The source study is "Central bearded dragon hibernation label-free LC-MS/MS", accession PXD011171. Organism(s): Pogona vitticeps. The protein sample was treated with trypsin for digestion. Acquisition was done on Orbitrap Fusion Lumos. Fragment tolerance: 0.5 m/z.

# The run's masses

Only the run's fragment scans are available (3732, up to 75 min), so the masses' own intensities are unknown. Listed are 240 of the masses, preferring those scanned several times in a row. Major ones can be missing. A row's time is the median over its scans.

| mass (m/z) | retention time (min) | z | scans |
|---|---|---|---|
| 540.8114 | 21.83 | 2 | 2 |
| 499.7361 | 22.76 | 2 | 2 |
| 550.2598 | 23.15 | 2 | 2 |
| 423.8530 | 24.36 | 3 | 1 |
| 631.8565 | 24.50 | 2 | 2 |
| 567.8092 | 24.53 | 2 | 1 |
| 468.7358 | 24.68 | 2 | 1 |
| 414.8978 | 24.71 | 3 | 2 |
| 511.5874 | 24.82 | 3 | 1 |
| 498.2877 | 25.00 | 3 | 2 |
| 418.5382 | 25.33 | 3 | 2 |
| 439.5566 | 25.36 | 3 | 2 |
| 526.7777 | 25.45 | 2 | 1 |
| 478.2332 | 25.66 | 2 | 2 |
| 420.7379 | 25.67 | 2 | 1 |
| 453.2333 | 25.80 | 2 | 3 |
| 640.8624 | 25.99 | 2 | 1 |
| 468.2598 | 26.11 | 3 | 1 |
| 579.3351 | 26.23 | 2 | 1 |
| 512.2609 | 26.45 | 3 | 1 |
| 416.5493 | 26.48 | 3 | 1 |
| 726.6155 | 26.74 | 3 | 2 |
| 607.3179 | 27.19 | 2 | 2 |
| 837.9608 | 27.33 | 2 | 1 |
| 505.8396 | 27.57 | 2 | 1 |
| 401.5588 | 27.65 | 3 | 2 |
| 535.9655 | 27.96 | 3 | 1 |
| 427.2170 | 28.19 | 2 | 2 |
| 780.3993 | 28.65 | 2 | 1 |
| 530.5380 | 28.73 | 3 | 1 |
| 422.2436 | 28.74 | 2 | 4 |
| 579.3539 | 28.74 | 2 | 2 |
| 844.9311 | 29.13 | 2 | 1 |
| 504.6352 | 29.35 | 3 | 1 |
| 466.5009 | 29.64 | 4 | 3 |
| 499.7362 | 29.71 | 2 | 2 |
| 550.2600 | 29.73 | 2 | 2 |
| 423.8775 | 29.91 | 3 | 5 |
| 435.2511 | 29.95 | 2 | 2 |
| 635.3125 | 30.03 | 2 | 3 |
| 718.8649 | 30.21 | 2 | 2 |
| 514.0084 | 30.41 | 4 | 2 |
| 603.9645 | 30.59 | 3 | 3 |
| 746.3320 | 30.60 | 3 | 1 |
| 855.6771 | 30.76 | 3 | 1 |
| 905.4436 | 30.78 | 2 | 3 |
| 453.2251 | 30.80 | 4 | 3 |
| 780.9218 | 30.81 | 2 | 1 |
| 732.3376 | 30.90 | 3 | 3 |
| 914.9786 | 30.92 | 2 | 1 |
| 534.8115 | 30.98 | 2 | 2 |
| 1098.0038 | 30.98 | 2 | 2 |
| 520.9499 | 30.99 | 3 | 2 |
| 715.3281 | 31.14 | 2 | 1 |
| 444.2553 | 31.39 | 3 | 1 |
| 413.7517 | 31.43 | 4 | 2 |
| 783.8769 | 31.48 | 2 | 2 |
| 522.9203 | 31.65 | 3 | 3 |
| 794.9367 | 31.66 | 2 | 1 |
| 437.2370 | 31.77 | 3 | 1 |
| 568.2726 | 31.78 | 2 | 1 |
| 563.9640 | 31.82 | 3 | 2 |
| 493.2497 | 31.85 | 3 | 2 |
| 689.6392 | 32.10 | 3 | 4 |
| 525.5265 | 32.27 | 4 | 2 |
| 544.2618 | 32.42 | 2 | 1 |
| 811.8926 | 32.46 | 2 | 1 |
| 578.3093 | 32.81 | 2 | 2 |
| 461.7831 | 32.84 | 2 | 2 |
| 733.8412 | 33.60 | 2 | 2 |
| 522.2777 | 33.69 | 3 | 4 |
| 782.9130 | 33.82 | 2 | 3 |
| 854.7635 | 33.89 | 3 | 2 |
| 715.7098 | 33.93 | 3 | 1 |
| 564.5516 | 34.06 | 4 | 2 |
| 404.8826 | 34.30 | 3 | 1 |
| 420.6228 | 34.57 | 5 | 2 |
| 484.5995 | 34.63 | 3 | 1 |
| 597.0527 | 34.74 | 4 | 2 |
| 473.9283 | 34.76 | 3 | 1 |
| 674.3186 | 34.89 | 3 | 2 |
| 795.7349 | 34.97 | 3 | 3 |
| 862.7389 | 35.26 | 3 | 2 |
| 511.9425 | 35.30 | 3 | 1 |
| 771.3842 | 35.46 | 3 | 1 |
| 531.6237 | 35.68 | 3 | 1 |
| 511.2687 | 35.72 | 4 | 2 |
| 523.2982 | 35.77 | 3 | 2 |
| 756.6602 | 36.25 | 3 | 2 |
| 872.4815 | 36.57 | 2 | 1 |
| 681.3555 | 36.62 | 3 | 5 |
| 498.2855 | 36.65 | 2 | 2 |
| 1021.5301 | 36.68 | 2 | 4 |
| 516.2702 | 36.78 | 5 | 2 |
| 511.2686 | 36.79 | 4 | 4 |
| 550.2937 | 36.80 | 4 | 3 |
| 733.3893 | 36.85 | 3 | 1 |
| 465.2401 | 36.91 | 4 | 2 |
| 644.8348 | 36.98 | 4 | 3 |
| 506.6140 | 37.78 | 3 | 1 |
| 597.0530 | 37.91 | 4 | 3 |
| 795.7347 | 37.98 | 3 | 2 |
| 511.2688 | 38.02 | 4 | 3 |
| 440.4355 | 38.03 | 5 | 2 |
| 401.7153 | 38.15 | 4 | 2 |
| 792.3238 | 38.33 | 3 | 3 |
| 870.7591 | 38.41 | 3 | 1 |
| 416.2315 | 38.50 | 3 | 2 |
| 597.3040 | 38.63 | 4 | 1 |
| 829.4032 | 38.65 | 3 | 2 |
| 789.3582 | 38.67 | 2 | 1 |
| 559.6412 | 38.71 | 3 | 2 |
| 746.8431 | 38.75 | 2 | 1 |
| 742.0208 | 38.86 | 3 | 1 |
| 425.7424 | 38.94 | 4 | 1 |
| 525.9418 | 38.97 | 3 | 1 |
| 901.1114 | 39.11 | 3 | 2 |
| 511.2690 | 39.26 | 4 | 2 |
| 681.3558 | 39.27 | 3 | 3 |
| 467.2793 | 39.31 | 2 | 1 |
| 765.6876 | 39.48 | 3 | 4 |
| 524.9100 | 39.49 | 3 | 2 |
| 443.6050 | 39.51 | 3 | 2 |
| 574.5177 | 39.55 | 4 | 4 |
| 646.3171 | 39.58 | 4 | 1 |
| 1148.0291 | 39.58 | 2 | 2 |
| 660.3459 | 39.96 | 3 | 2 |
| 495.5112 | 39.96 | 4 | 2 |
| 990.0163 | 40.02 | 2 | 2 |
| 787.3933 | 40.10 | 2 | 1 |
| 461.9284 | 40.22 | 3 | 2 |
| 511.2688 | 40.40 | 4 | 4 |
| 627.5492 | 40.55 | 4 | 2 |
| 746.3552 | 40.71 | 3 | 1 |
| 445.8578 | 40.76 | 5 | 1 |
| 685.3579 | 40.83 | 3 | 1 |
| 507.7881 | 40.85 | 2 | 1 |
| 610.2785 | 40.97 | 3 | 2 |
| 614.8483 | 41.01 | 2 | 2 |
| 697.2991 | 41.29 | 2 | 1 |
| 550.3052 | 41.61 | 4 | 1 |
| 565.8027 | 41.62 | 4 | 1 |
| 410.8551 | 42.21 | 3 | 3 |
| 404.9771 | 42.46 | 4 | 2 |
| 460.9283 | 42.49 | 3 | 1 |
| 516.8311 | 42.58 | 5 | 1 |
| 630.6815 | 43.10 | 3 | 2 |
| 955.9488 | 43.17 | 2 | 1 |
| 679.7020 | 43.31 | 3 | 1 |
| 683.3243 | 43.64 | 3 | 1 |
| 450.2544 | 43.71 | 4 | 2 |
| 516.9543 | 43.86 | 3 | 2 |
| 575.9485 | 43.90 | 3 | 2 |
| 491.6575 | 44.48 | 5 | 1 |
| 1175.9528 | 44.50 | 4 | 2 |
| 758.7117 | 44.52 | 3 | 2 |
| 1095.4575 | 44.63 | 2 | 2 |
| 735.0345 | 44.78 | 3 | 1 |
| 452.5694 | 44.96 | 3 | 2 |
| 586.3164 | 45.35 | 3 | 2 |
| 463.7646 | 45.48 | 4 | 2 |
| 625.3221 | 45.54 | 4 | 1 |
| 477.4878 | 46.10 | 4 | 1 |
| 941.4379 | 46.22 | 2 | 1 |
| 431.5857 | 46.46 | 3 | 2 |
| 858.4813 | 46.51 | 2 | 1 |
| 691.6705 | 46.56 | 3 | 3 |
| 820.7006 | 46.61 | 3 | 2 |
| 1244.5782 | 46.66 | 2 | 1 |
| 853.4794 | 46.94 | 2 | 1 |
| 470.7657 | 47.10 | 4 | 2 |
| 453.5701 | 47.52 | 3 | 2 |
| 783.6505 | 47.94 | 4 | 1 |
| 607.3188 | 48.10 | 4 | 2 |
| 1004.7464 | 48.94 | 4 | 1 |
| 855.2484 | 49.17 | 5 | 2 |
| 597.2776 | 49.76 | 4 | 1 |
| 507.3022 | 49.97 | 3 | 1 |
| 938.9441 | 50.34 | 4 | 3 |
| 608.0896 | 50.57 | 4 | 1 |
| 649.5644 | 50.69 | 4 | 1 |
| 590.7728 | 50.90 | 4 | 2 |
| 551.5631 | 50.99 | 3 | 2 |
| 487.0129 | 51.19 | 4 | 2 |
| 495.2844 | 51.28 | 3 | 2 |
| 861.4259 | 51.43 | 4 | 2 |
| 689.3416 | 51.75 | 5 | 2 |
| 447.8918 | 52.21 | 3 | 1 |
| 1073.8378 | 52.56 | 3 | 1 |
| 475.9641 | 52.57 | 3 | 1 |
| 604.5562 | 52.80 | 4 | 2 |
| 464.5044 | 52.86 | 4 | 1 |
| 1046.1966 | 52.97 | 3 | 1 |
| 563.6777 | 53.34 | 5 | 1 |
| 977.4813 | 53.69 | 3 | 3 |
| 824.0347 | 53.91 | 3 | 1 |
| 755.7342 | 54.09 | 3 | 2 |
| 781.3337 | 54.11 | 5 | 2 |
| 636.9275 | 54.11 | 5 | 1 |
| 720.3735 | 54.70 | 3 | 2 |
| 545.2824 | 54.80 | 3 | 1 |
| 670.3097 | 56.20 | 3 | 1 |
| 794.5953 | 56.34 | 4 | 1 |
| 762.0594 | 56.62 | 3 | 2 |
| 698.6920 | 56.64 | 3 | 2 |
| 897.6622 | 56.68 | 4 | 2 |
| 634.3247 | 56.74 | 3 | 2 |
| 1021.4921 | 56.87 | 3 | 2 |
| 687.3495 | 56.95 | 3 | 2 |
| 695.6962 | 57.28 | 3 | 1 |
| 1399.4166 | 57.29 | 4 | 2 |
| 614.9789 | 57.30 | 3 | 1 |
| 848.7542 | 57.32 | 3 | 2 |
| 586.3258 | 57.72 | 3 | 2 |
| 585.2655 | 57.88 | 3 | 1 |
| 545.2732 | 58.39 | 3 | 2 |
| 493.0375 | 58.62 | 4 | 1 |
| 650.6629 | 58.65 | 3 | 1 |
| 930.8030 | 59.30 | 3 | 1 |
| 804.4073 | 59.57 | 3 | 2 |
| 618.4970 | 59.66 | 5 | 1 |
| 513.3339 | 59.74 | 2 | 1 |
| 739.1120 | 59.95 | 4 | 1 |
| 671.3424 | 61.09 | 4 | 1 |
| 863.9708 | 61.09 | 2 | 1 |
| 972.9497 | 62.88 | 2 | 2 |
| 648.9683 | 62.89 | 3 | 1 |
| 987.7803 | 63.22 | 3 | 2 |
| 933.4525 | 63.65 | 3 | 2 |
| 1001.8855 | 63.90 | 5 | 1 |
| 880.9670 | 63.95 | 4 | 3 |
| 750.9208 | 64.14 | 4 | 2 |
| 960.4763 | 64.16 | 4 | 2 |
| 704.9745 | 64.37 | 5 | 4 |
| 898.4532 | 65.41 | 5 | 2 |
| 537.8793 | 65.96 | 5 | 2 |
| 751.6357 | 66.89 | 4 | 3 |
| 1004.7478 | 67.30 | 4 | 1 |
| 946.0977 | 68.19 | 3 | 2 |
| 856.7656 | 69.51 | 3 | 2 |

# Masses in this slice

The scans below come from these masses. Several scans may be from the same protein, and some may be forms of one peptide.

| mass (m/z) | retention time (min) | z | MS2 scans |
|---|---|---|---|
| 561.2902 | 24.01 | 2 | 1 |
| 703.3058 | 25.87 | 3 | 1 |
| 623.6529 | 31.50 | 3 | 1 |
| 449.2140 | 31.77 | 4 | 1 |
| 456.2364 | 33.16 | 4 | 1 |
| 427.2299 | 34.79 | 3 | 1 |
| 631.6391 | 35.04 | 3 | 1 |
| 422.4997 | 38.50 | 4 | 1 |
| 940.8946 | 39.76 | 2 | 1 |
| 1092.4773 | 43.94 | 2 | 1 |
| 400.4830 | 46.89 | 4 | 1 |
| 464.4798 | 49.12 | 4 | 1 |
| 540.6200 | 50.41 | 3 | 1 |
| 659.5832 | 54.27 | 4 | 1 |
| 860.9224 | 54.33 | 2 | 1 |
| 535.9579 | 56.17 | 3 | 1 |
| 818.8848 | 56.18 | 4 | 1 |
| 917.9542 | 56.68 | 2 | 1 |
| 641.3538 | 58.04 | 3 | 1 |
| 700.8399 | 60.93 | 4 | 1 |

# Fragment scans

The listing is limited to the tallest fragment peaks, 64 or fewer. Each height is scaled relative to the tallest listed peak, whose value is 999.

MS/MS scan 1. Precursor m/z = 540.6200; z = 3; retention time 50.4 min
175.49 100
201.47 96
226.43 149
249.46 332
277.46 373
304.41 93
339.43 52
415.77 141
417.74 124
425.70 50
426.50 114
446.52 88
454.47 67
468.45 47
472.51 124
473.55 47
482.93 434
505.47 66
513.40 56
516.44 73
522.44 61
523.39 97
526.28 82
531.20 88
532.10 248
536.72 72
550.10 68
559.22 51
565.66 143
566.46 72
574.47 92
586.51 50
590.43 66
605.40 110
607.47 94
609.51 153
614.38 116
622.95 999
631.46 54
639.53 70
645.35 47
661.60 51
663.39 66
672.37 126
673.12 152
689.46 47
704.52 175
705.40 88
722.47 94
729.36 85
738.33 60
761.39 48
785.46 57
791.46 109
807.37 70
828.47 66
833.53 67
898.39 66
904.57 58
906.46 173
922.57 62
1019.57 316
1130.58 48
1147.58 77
Labelled peaks:
m/z 516.44: y5+
m/z 631.46: y6+ +D
m/z 791.46: y7+ +C[Carbamidomethyl]
m/z 906.46: y8+ +D
m/z 1019.57: y9+ +L
m/z 1147.58: y10+ +Q
m/z 574.47: y10++
m/z 622.95: y11++ +P
m/z 672.37: y12++ +V
m/z 1130.58: y10-NH3+
m/z 663.39: y12-H2O++
Proposed sequence: LYVPQLDC[Carbamidomethyl]DVKAAK, secure

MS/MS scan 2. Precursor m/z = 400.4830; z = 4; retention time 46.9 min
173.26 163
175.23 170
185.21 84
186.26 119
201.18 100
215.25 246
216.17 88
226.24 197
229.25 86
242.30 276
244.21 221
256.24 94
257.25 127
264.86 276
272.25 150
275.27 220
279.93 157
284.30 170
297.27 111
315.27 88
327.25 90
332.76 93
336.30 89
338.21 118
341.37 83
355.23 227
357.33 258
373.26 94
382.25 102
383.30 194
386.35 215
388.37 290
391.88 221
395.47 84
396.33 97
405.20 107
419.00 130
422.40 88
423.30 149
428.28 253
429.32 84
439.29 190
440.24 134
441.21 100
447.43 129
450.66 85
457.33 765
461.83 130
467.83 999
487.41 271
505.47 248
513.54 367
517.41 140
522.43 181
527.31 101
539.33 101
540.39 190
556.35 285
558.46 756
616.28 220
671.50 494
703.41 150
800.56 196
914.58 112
Labelled peaks:
m/z 275.27: y2+ +KK
m/z 388.37: y3+ +L
m/z 487.41: y4+ +V
m/z 558.46: y5+ +A
m/z 279.93: y5++
m/z 671.50: y6+ +I
m/z 800.56: y7+ +E
m/z 914.58: y8+ +N
m/z 522.43: y9++ +E
m/z 186.26: b2+ +GK
m/z 315.27: b3+ +E
m/z 386.35: b4+ +A
m/z 457.33: b5+ +A
m/z 229.25: b5++
m/z 556.35: b6+ +V
m/z 257.25: y2-H2O+
m/z 540.39: y5-H2O+
m/z 513.54: y9-H2O++
m/z 439.29: b5-H2O+
m/z 539.33: b6-NH3+
Proposed sequence: GKEAAVENEIAVLKK, secure

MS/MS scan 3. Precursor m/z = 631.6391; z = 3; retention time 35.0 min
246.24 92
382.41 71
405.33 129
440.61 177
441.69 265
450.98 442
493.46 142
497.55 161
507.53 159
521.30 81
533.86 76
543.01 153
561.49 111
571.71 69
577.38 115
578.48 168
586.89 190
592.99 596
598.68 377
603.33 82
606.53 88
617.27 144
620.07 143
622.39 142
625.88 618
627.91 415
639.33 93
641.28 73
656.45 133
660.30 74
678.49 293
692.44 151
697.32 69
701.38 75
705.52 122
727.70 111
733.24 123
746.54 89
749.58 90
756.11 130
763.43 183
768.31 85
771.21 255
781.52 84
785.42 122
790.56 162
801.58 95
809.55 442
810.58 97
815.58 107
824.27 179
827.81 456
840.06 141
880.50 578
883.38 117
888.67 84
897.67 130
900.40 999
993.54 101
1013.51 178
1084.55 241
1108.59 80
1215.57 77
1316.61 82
Labelled peaks:
m/z 246.24: y2+ +KV
m/z 577.38: y5+ +HGH
m/z 678.49: y6+ +T
m/z 809.55: y7+ +M
m/z 405.33: y7++
m/z 880.50: y8+ +A
m/z 993.54: y9+ +I
m/z 497.55: y9++
m/z 1108.59: y10+ +D
m/z 656.45: b6+
m/z 785.42: b7+ +E
m/z 900.40: b8+ +D
m/z 450.98: b8++
m/z 1013.51: b9+ +I
m/z 507.53: b9++
m/z 1084.55: b10+ +A
m/z 543.01: b10++
m/z 1215.57: b11+ +M
m/z 1316.61: b12+ +T
m/z 727.70: b13++ +H
m/z 756.11: b14++ +G
m/z 888.67: b16++ +HK
m/z 592.99: b16+++
m/z 660.30: y6-H2O+
m/z 639.33: b6-NH3+
m/z 441.69: b8-H2O++
m/z 533.86: b10-H2O++
m/z 815.58: b15-H2O++
m/z 883.38: y16++ or b8-NH3+
m/z 625.88: p-H2O+++
m/z 810.58: y7+ iso1
Proposed sequence: QRQGGEEDIAMTHGHKV, secure

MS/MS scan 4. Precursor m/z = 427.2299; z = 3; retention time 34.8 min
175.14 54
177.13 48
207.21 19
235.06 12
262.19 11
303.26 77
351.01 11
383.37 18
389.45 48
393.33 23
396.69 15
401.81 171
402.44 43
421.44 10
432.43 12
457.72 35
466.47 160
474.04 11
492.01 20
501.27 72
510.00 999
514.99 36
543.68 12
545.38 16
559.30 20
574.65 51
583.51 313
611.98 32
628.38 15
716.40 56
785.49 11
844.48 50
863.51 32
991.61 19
Labelled peaks:
m/z 175.14: y1+ +R
m/z 303.26: y2+ +K
m/z 401.81: y6++
m/z 466.47: y7++ +E
m/z 510.00: y8++ +S
m/z 583.51: y9++ +F
m/z 389.45: y9+++
m/z 611.98: y10++ +G
Proposed sequence: GGFSETRIEKR, secure

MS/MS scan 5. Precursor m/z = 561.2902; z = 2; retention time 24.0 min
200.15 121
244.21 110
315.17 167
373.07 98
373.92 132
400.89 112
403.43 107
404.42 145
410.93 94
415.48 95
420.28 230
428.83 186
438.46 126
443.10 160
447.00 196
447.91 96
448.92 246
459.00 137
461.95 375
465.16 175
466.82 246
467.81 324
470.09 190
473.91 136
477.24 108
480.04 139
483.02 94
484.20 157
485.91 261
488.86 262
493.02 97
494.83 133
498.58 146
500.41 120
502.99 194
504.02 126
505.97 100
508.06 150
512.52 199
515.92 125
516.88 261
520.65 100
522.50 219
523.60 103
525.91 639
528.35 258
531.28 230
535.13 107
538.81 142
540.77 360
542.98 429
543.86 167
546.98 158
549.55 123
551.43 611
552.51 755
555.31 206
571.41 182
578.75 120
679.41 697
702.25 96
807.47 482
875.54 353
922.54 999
Labelled peaks:
m/z 420.28: y4+
m/z 551.43: y5+ +M
m/z 679.41: y6+ +Q
m/z 807.47: y7+ +K
m/z 404.42: y7++
m/z 922.54: y8+ +D
m/z 461.95: y8++
m/z 525.91: y9++ +K
m/z 200.15: b2+ +AK
m/z 315.17: b3+ +D
m/z 571.41: b5+ +KQ
m/z 244.21: y2-H2O+
m/z 552.51: p-H2O++
Proposed sequence: AKDKQMASSR, secure

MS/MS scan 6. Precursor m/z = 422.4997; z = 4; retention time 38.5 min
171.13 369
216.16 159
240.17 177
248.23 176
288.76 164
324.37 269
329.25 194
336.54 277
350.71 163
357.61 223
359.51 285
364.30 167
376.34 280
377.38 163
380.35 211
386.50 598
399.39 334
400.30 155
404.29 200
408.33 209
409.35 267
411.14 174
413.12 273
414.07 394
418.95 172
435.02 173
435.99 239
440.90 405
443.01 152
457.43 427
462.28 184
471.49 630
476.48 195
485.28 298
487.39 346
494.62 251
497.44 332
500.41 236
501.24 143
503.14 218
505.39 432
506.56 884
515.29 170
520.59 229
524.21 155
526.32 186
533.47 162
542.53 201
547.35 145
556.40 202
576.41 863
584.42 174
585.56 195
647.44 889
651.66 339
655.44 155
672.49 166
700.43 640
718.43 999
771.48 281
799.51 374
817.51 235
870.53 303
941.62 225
Labelled peaks: no assignments
Proposed sequence: unknown

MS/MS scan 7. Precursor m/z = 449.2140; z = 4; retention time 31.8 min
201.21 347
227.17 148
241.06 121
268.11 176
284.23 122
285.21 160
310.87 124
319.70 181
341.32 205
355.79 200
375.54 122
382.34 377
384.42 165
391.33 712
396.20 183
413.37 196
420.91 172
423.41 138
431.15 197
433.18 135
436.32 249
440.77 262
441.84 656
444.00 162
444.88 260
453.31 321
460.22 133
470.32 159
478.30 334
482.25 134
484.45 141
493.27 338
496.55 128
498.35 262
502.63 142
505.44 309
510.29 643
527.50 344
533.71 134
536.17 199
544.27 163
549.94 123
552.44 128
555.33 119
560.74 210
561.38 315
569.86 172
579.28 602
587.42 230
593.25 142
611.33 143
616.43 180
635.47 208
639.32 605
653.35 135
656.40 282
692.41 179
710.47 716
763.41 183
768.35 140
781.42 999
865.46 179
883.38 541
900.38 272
Relative to scan 3, this peptide measures about 99.07 Da lighter. Recurring here: that scan's b6+ and b8+. Moved by the same mass: that scan's y5+ to 478.30 (y4+ here), y6+ to 579.28 (y5+ here), y7+ to 710.47 (y6+ here), y8+ to 781.42 (y7+ here).
Labelled peaks:
m/z 284.23: y2+ +HK
m/z 341.32: y3+ +G
m/z 478.30: y4+ +H
m/z 579.28: y5+ +T
m/z 710.47: y6+ +M
m/z 781.42: y7+ +A
m/z 391.33: y7++
m/z 505.44: y9++ +DI
m/z 569.86: y10++ +E
m/z 285.21: b2+ +QR
m/z 413.37: b3+ +Q
m/z 470.32: b4+ +G
m/z 527.50: b5+ +G
m/z 656.40: b6+ +E
m/z 900.38: b8+ +ED
m/z 692.41: y6-H2O+
m/z 763.41: y7-H2O+
m/z 396.20: b3-NH3+
m/z 768.35: b7-NH3+
m/z 444.88: p-H2O++++
Proposed sequence: QRQGGEEDIAMTHGHK, secure

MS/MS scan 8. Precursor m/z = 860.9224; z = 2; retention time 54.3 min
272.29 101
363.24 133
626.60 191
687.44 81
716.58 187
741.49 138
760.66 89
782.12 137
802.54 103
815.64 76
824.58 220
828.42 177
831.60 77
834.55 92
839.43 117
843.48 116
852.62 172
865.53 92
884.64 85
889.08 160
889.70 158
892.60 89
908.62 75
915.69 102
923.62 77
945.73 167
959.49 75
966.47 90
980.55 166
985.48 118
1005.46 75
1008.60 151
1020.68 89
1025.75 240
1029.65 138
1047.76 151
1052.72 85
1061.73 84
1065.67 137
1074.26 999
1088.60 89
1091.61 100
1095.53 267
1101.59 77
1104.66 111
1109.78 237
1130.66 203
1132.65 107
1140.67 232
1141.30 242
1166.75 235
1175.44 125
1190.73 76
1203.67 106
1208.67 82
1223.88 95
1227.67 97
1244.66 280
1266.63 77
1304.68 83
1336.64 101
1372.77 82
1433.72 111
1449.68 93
Labelled peaks:
m/z 272.29: y2+ +PR
m/z 626.60: y5+ +LQL
m/z 741.49: y6+ +D
m/z 985.48: y8+ +ED
m/z 1132.65: y9+ +F
m/z 1203.67: y10+ +A
m/z 1304.68: y11+ +T
m/z 1433.72: y12+ +E
m/z 865.53: b7+
m/z 980.55: b8+ +D
m/z 1095.53: b9+ +D
m/z 1208.67: b10+ +L
m/z 1336.64: b11+ +Q
m/z 1449.68: b12+ +L
m/z 839.43: y7-NH3+
m/z 1190.73: b10-H2O+
Proposed sequence: MRETAFEDDLQLPR, secure

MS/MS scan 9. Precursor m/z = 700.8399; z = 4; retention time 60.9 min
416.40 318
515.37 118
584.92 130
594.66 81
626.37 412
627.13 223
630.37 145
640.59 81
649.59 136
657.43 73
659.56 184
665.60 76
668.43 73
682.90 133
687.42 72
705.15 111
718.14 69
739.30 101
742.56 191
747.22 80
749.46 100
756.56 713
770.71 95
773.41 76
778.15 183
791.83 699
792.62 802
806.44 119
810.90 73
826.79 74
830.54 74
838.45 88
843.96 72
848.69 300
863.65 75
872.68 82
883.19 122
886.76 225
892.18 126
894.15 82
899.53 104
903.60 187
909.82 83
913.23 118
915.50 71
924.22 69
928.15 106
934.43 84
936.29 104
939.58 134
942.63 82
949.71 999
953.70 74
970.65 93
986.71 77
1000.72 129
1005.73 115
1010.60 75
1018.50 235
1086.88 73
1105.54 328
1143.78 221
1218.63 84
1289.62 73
Labelled peaks:
m/z 416.40: y4+
m/z 515.37: y5+ +V
m/z 630.37: y6+ +D
m/z 903.60: y8+ +IC[Carbamidomethyl]
m/z 1018.50: y9+ +D
m/z 1105.54: y10+ +S
m/z 1218.63: y11+ +L
m/z 1289.62: y12+ +A
m/z 626.37: b12++
m/z 756.56: b14++ +FI
m/z 791.83: b15++ +A
m/z 848.69: b16++ +L
m/z 892.18: b17++ +S
m/z 949.71: b18++ +D
m/z 1143.78: b21++ +IC[Carbamidomethyl]D
m/z 773.41: y7-NH3+
m/z 915.50: b9-NH3+
m/z 883.19: b17-H2O++
Proposed sequence: ARGADRMSSFGDFIALSDIC[Carbamidomethyl]DVPTAK, probable

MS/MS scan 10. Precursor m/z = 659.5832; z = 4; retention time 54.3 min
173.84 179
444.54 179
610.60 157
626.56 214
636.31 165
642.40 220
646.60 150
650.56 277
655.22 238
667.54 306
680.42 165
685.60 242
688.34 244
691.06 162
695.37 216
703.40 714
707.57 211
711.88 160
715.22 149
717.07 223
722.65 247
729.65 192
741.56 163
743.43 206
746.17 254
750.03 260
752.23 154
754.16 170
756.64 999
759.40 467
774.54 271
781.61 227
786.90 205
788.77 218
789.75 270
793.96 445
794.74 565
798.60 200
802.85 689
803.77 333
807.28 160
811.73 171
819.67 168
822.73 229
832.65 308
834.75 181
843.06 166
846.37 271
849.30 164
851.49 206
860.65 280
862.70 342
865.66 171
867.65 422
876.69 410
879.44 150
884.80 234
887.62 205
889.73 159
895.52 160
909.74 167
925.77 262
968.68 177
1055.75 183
Labelled peaks:
m/z 444.54: y4+
m/z 756.64: y7+ +PSQ
m/z 884.80: y8+ +Q
m/z 685.60: b6+
m/z 667.54: b11++
m/z 759.40: b13++ +AL
m/z 802.85: b14++ +S
m/z 876.69: b15++ +F
m/z 867.65: b15-H2O++ or y8-NH3+
Proposed sequence: GRNLEDSREFEALSFQPSQPLSK, probable

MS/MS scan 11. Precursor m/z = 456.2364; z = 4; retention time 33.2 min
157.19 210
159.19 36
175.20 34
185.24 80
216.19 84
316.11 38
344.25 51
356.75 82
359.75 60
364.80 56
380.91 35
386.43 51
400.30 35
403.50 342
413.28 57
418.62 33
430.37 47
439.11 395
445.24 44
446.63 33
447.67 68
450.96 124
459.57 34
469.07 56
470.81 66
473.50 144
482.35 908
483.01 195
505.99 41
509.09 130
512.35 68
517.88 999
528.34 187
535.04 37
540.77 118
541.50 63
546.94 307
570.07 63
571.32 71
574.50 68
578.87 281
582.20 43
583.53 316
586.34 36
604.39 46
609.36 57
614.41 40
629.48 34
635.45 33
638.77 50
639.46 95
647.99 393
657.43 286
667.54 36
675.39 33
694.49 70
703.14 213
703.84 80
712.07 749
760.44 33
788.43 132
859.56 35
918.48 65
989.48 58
Labelled peaks:
m/z 175.20: y1+ +R
m/z 403.50: y7++
m/z 583.53: y10++ +MQT
m/z 647.99: y11++ +E
m/z 712.07: y12++ +Q
m/z 546.94: y14+++ +SK
m/z 185.24: b2+ +AL
m/z 528.34: b5+ +SKQ
m/z 657.43: b6+ +E
m/z 788.43: b7+ +M
m/z 540.77: y14-H2O+++
m/z 157.19: a2+ or y1-H2O+
m/z 509.09: y9-H2O++ or b9++
m/z 517.88: y9++ or y13+++
m/z 703.14: b13++ or y12-H2O++
Proposed sequence: ALSKQEMQTATSQRSR, secure

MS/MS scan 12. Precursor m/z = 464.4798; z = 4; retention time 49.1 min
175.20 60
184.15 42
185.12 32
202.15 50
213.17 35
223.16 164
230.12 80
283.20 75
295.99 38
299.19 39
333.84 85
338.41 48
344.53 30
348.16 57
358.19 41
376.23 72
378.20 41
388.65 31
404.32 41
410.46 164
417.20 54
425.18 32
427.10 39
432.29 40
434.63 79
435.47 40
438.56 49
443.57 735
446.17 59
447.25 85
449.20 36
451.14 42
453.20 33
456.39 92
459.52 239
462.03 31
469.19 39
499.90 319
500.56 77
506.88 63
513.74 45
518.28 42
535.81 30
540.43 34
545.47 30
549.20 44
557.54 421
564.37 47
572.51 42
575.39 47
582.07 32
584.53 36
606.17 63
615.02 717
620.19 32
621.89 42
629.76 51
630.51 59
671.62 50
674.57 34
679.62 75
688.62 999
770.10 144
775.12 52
Labelled peaks:
m/z 175.20: y1+ +R
m/z 417.20: y3+ +LE
m/z 545.47: y4+ +K
m/z 443.57: y7++ +PRS
m/z 499.90: y8++ +I
m/z 333.84: y8+++
m/z 557.54: y9++ +D
m/z 615.02: y10++ +D
m/z 410.46: y10+++
m/z 688.62: y11++ +F
m/z 459.52: y11+++
m/z 770.10: y12++ +Y
m/z 230.12: b2+ +ND
m/z 202.15: a2+
Proposed sequence: NDSYFDDIPRSKLER, secure

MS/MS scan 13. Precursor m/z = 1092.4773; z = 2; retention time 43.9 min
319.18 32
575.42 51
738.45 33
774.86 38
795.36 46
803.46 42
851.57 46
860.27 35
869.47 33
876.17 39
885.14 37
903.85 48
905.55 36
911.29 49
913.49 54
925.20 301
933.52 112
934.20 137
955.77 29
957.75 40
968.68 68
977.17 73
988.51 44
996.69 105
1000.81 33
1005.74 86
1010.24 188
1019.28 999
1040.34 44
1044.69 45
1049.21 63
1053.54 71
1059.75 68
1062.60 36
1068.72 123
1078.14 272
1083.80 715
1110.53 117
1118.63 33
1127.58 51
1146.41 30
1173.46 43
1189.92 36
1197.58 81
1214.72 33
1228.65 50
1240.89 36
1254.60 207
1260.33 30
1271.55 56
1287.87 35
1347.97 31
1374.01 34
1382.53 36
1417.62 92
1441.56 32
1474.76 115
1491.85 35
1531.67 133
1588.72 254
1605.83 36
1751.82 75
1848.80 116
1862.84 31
Labelled peaks:
m/z 869.47: y8+
m/z 1127.58: y12+
m/z 1214.72: y13+ +S
m/z 1271.55: y14+ +G
m/z 1491.85: y16+ +GY
m/z 774.86: y17++ +G
m/z 1605.83: y18+ +G
m/z 803.46: y18++
m/z 933.52: y20++ +PY
m/z 977.17: y21++ +S
m/z 1005.74: y22++ +G
m/z 1049.21: y23++ +S
m/z 319.18: b4+
m/z 913.49: b10+
m/z 1228.65: b15+
m/z 1862.84: b22+
m/z 1010.24: b23++ +R
m/z 575.42: y5-NH3+
m/z 738.45: y6-NH3+
m/z 795.36: y7-NH3+
m/z 851.57: y8-H2O+
m/z 1053.54: y11-NH3+
m/z 1110.53: y12-NH3+
m/z 1197.58: y13-NH3+
m/z 1254.60: y14-NH3+
m/z 1417.62: y15-NH3+
m/z 1474.76: y16-NH3+
m/z 1531.67: y17-NH3+
m/z 1588.72: y18-NH3+
m/z 1751.82: y19-NH3+
m/z 1848.80: y20-NH3+
m/z 996.69: y22-H2O++ or y10-NH3+
m/z 1083.80: p-H2O++
Proposed sequence: SSGSPYGGGYGSGGGSGGYGGRRF, secure

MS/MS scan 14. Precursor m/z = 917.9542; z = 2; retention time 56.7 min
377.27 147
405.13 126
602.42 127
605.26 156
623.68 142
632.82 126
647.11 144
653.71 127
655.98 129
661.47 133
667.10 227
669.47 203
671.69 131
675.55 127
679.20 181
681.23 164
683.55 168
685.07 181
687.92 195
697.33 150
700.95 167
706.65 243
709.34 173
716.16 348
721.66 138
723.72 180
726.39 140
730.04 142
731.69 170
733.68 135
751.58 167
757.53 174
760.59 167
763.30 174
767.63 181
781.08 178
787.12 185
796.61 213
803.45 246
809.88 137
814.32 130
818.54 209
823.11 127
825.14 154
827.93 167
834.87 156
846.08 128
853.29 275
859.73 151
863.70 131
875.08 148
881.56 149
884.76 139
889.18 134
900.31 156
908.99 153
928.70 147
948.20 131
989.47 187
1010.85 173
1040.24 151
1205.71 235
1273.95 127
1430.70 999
Labelled peaks:
m/z 989.47: y9+
m/z 1205.71: y11+ +SE
m/z 1430.70: y13+ +PQ
m/z 716.16: y13++
m/z 405.13: b4+
m/z 377.27: a4+
m/z 602.42: a6+
m/z 908.99: p-H2O++
Proposed sequence: SPGYPQSEGLLGETMIR, probable

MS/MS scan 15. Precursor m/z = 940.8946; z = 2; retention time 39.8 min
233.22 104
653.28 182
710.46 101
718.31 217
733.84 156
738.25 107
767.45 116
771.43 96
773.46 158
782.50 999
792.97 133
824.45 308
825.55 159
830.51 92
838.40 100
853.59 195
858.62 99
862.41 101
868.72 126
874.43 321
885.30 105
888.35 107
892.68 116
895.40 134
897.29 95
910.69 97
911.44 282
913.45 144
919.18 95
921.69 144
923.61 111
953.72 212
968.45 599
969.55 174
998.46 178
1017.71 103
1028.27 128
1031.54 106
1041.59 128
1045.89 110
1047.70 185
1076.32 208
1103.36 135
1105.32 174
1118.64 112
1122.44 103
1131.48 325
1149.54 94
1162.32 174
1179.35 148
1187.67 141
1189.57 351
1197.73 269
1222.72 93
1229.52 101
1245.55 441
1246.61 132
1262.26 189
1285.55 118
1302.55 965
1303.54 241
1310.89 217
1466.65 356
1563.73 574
Relative to scan 13, this peptide measures about 303.17 Da lighter. The peaks in common include scan 13's b10+. Moved by the same mass: that scan's y12+ to 824.45 (y10+ here), y13+ to 911.44 (y11+ here), y14+ to 968.45 (y12+ here), y18+ to 1302.55 (y16+ here).
Labelled peaks:
m/z 653.28: y7+
m/z 710.46: y8+ +G
m/z 767.45: y9+ +G
m/z 824.45: y10+ +G
m/z 911.44: y11+ +S
m/z 968.45: y12+ +G
m/z 1131.48: y13+ +Y
m/z 1245.55: y15+ +GG
m/z 1302.55: y16+ +G
m/z 913.45: b10+
m/z 1285.55: y16-NH3+
m/z 895.40: b10-H2O+
m/z 885.30: a10+
m/z 969.55: y12+ iso1
m/z 1246.61: y15+ iso1
m/z 1303.54: y16+ iso1
Proposed sequence: SSGSPYGGGYGSGGGSGGYGGR, secure

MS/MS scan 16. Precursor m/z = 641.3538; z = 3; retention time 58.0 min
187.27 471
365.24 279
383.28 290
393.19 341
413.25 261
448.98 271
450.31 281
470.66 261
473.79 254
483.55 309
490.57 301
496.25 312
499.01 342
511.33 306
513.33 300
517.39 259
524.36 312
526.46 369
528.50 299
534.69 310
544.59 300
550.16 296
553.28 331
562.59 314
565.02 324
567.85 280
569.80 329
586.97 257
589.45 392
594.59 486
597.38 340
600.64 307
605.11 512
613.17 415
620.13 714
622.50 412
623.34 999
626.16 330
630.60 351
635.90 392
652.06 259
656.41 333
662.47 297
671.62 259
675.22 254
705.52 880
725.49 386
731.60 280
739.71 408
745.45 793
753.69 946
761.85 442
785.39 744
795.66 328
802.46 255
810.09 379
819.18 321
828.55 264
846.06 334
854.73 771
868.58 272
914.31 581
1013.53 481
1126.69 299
Labelled peaks:
m/z 785.39: y7+
m/z 914.31: y8+ +E
m/z 1013.53: y9+ +V
m/z 1126.69: y10+ +I
m/z 705.52: y12++ +PW
m/z 470.66: y12+++
m/z 761.85: y13++ +L
m/z 819.18: y14++ +N
m/z 854.73: y15++ +A
m/z 513.33: b5+
m/z 448.98: y8-H2O++
m/z 383.28: b4-NH3+
Proposed sequence: TLANLPWIVEPGQEAKR, secure

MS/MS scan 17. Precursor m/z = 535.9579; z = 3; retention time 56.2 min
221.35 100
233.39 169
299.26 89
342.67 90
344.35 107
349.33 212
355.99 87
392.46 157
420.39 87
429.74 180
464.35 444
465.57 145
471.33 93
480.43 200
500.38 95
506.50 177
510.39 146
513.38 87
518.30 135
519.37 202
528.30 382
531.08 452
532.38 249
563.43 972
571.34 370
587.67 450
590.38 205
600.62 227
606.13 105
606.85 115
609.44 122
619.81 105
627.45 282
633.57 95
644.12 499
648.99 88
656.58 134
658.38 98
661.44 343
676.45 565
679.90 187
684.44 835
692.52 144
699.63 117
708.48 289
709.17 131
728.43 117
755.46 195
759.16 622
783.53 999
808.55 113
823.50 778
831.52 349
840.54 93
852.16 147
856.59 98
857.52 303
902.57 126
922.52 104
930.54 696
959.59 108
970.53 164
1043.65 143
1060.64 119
Labelled peaks:
m/z 349.33: y3+ +SSR
m/z 464.35: y4+ +D
m/z 563.43: y5+ +V
m/z 676.45: y6+ +I
m/z 823.50: y7+ +F
m/z 922.52: y8+ +V
m/z 518.30: y9++ +L
m/z 571.34: b5+
m/z 684.44: b6+ +L
m/z 783.53: b7+ +V
m/z 392.46: b7++
m/z 930.54: b8+ +F
m/z 1043.65: b9+ +I
m/z 513.38: b9-H2O++
Proposed sequence: TRPTDLVFIVDSSR, secure

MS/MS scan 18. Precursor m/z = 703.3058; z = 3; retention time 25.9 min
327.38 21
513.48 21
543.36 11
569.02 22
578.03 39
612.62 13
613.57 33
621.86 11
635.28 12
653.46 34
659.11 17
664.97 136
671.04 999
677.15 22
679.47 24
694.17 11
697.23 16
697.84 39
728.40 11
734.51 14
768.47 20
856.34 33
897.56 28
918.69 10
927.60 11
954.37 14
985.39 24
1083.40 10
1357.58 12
Labelled peaks:
m/z 897.56: b7+
m/z 671.04: y11++ or b11++
Proposed sequence: NYNDTC[Carbamidomethyl]ENELSFNMTKK, uncertain

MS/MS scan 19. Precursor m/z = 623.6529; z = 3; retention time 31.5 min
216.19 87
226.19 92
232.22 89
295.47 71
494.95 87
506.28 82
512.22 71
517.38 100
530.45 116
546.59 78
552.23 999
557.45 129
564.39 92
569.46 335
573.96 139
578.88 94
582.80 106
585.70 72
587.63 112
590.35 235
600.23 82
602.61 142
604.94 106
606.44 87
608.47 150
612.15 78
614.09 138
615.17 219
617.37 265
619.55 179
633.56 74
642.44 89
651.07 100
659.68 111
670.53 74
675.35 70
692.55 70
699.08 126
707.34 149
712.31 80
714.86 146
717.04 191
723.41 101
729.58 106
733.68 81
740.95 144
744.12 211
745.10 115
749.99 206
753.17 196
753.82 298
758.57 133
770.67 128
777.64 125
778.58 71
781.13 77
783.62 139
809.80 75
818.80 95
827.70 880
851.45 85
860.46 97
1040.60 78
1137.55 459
Labelled peaks:
m/z 557.45: y4+
m/z 1040.60: y8+
m/z 1137.55: y9+ +P
m/z 569.46: y9++
m/z 633.56: y10++ +K
m/z 714.86: y11++ +Y
m/z 827.70: y13++ +PQ
m/z 552.23: y13+++
m/z 216.19: b2+ +SK
Proposed sequence: SKPQYKPPEEKMNHR, secure

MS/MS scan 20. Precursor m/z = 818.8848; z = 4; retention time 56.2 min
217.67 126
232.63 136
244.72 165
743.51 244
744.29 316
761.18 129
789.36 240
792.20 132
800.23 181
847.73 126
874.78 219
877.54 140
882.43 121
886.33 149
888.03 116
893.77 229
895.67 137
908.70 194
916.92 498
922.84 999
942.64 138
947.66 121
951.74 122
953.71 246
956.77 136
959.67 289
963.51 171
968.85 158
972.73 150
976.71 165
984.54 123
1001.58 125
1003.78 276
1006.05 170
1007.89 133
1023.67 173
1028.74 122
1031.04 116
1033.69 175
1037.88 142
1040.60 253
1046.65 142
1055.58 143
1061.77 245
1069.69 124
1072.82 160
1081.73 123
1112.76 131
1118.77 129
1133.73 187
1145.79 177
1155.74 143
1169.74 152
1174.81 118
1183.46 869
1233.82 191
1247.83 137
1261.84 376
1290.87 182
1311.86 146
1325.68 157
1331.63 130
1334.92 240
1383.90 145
Labelled peaks:
m/z 893.77: y7+
m/z 1040.60: y8+ +F
m/z 1155.74: y9+ +D
m/z 895.67: y14++
m/z 1003.78: y16++ +SE
m/z 1183.46: y19++ +PFD
m/z 1233.82: y20++ +T
m/z 1334.92: y22++ +SD
m/z 908.70: b8+
m/z 1023.67: y8-NH3+
m/z 916.92: y23-H2O+++
m/z 789.36: y19+++ or b7-H2O+
m/z 922.84: y23+++ or b16-H2O++
Proposed sequence: SEYQPSDTPFDSESQYQKDFRPWPIPK, probable

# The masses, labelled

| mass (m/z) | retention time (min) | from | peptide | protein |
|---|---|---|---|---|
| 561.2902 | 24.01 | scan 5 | AKDKQMASSR | MAP6 |
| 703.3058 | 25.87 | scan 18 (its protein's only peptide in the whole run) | NYNDTC[Carbamidomethyl]ENELSFNMTKK (uncertain) | a variant or close relative of FBN1, if the peptide is right (rests on one peptide) |
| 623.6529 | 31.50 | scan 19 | SKPQYKPPEEKMNHR | MAP6 |
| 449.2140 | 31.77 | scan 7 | QRQGGEEDIAMTHGHK | SEPT2 |
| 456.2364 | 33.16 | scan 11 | ALSKQEMQTATSQRSR | HNRNPA3 |
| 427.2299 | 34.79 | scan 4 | GGFSETRIEKR | EPB41L1 |
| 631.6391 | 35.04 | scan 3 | QRQGGEEDIAMTHGHKV | SEPT2 |
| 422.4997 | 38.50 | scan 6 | no label | - |
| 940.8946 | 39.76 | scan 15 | SSGSPYGGGYGSGGGSGGYGGR | HNRNPA3 |
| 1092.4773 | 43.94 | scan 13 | SSGSPYGGGYGSGGGSGGYGGRRF | HNRNPA3 |
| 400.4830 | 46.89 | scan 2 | GKEAAVENEIAVLKK | PNCK |
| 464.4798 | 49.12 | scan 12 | NDSYFDDIPRSKLER | ANKS1B |
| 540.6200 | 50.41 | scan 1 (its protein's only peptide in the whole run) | LYVPQLDC[Carbamidomethyl]DVKAAK | VIT (rests on one peptide) |
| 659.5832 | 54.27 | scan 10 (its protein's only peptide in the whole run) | GRNLEDSREFEALSFQPSQPLSK | TSC2 (rests on one peptide) |
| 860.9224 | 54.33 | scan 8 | MRETAFEDDLQLPR | GPRC5B |
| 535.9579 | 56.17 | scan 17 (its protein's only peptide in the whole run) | TRPTDLVFIVDSSR | MATN1 (rests on one peptide) |
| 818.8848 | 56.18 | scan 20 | SEYQPSDTPFDSESQYQKDFRPWPIPK | MAP6 |
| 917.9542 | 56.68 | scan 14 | SPGYPQSEGLLGETMIR | SH3GL1 |
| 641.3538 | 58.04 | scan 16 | TLANLPWIVEPGQEAKR | ANKS1B |
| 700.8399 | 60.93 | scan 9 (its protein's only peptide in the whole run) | ARGADRMSSFGDFIALSDIC[Carbamidomethyl]DVPTAK | ATIC (rests on one peptide) |

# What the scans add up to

- Scans 3 and 7: 2 peptides of Septin (SEPT2, A0A6J0T064). These scans cover residues 347-363 of its 363 residues.
- Scans 5, 19 and 20: 3 peptides of Microtubule-associated protein 6 (MAP6, A0A6J0V473). These scans cover residues 139-165, 300-314 and 378-387 of its 465 residues.
- Scans 11, 13 and 15: 3 peptides of Heterogeneous nuclear ribonucleoprotein A3 isoform X1 (HNRNPA3, A0ABM5EU15). These scans cover residues 198-213 and 353-376 of its 376 residues.
- Scans 12 and 16: 2 peptides of Ankyrin repeat and sterile alpha motif domain-containing protein 1B isoform X8 (ANKS1B, A0ABM5GFB4). These scans cover residues 1000-1014 and 1249-1265 of its 1353 residues.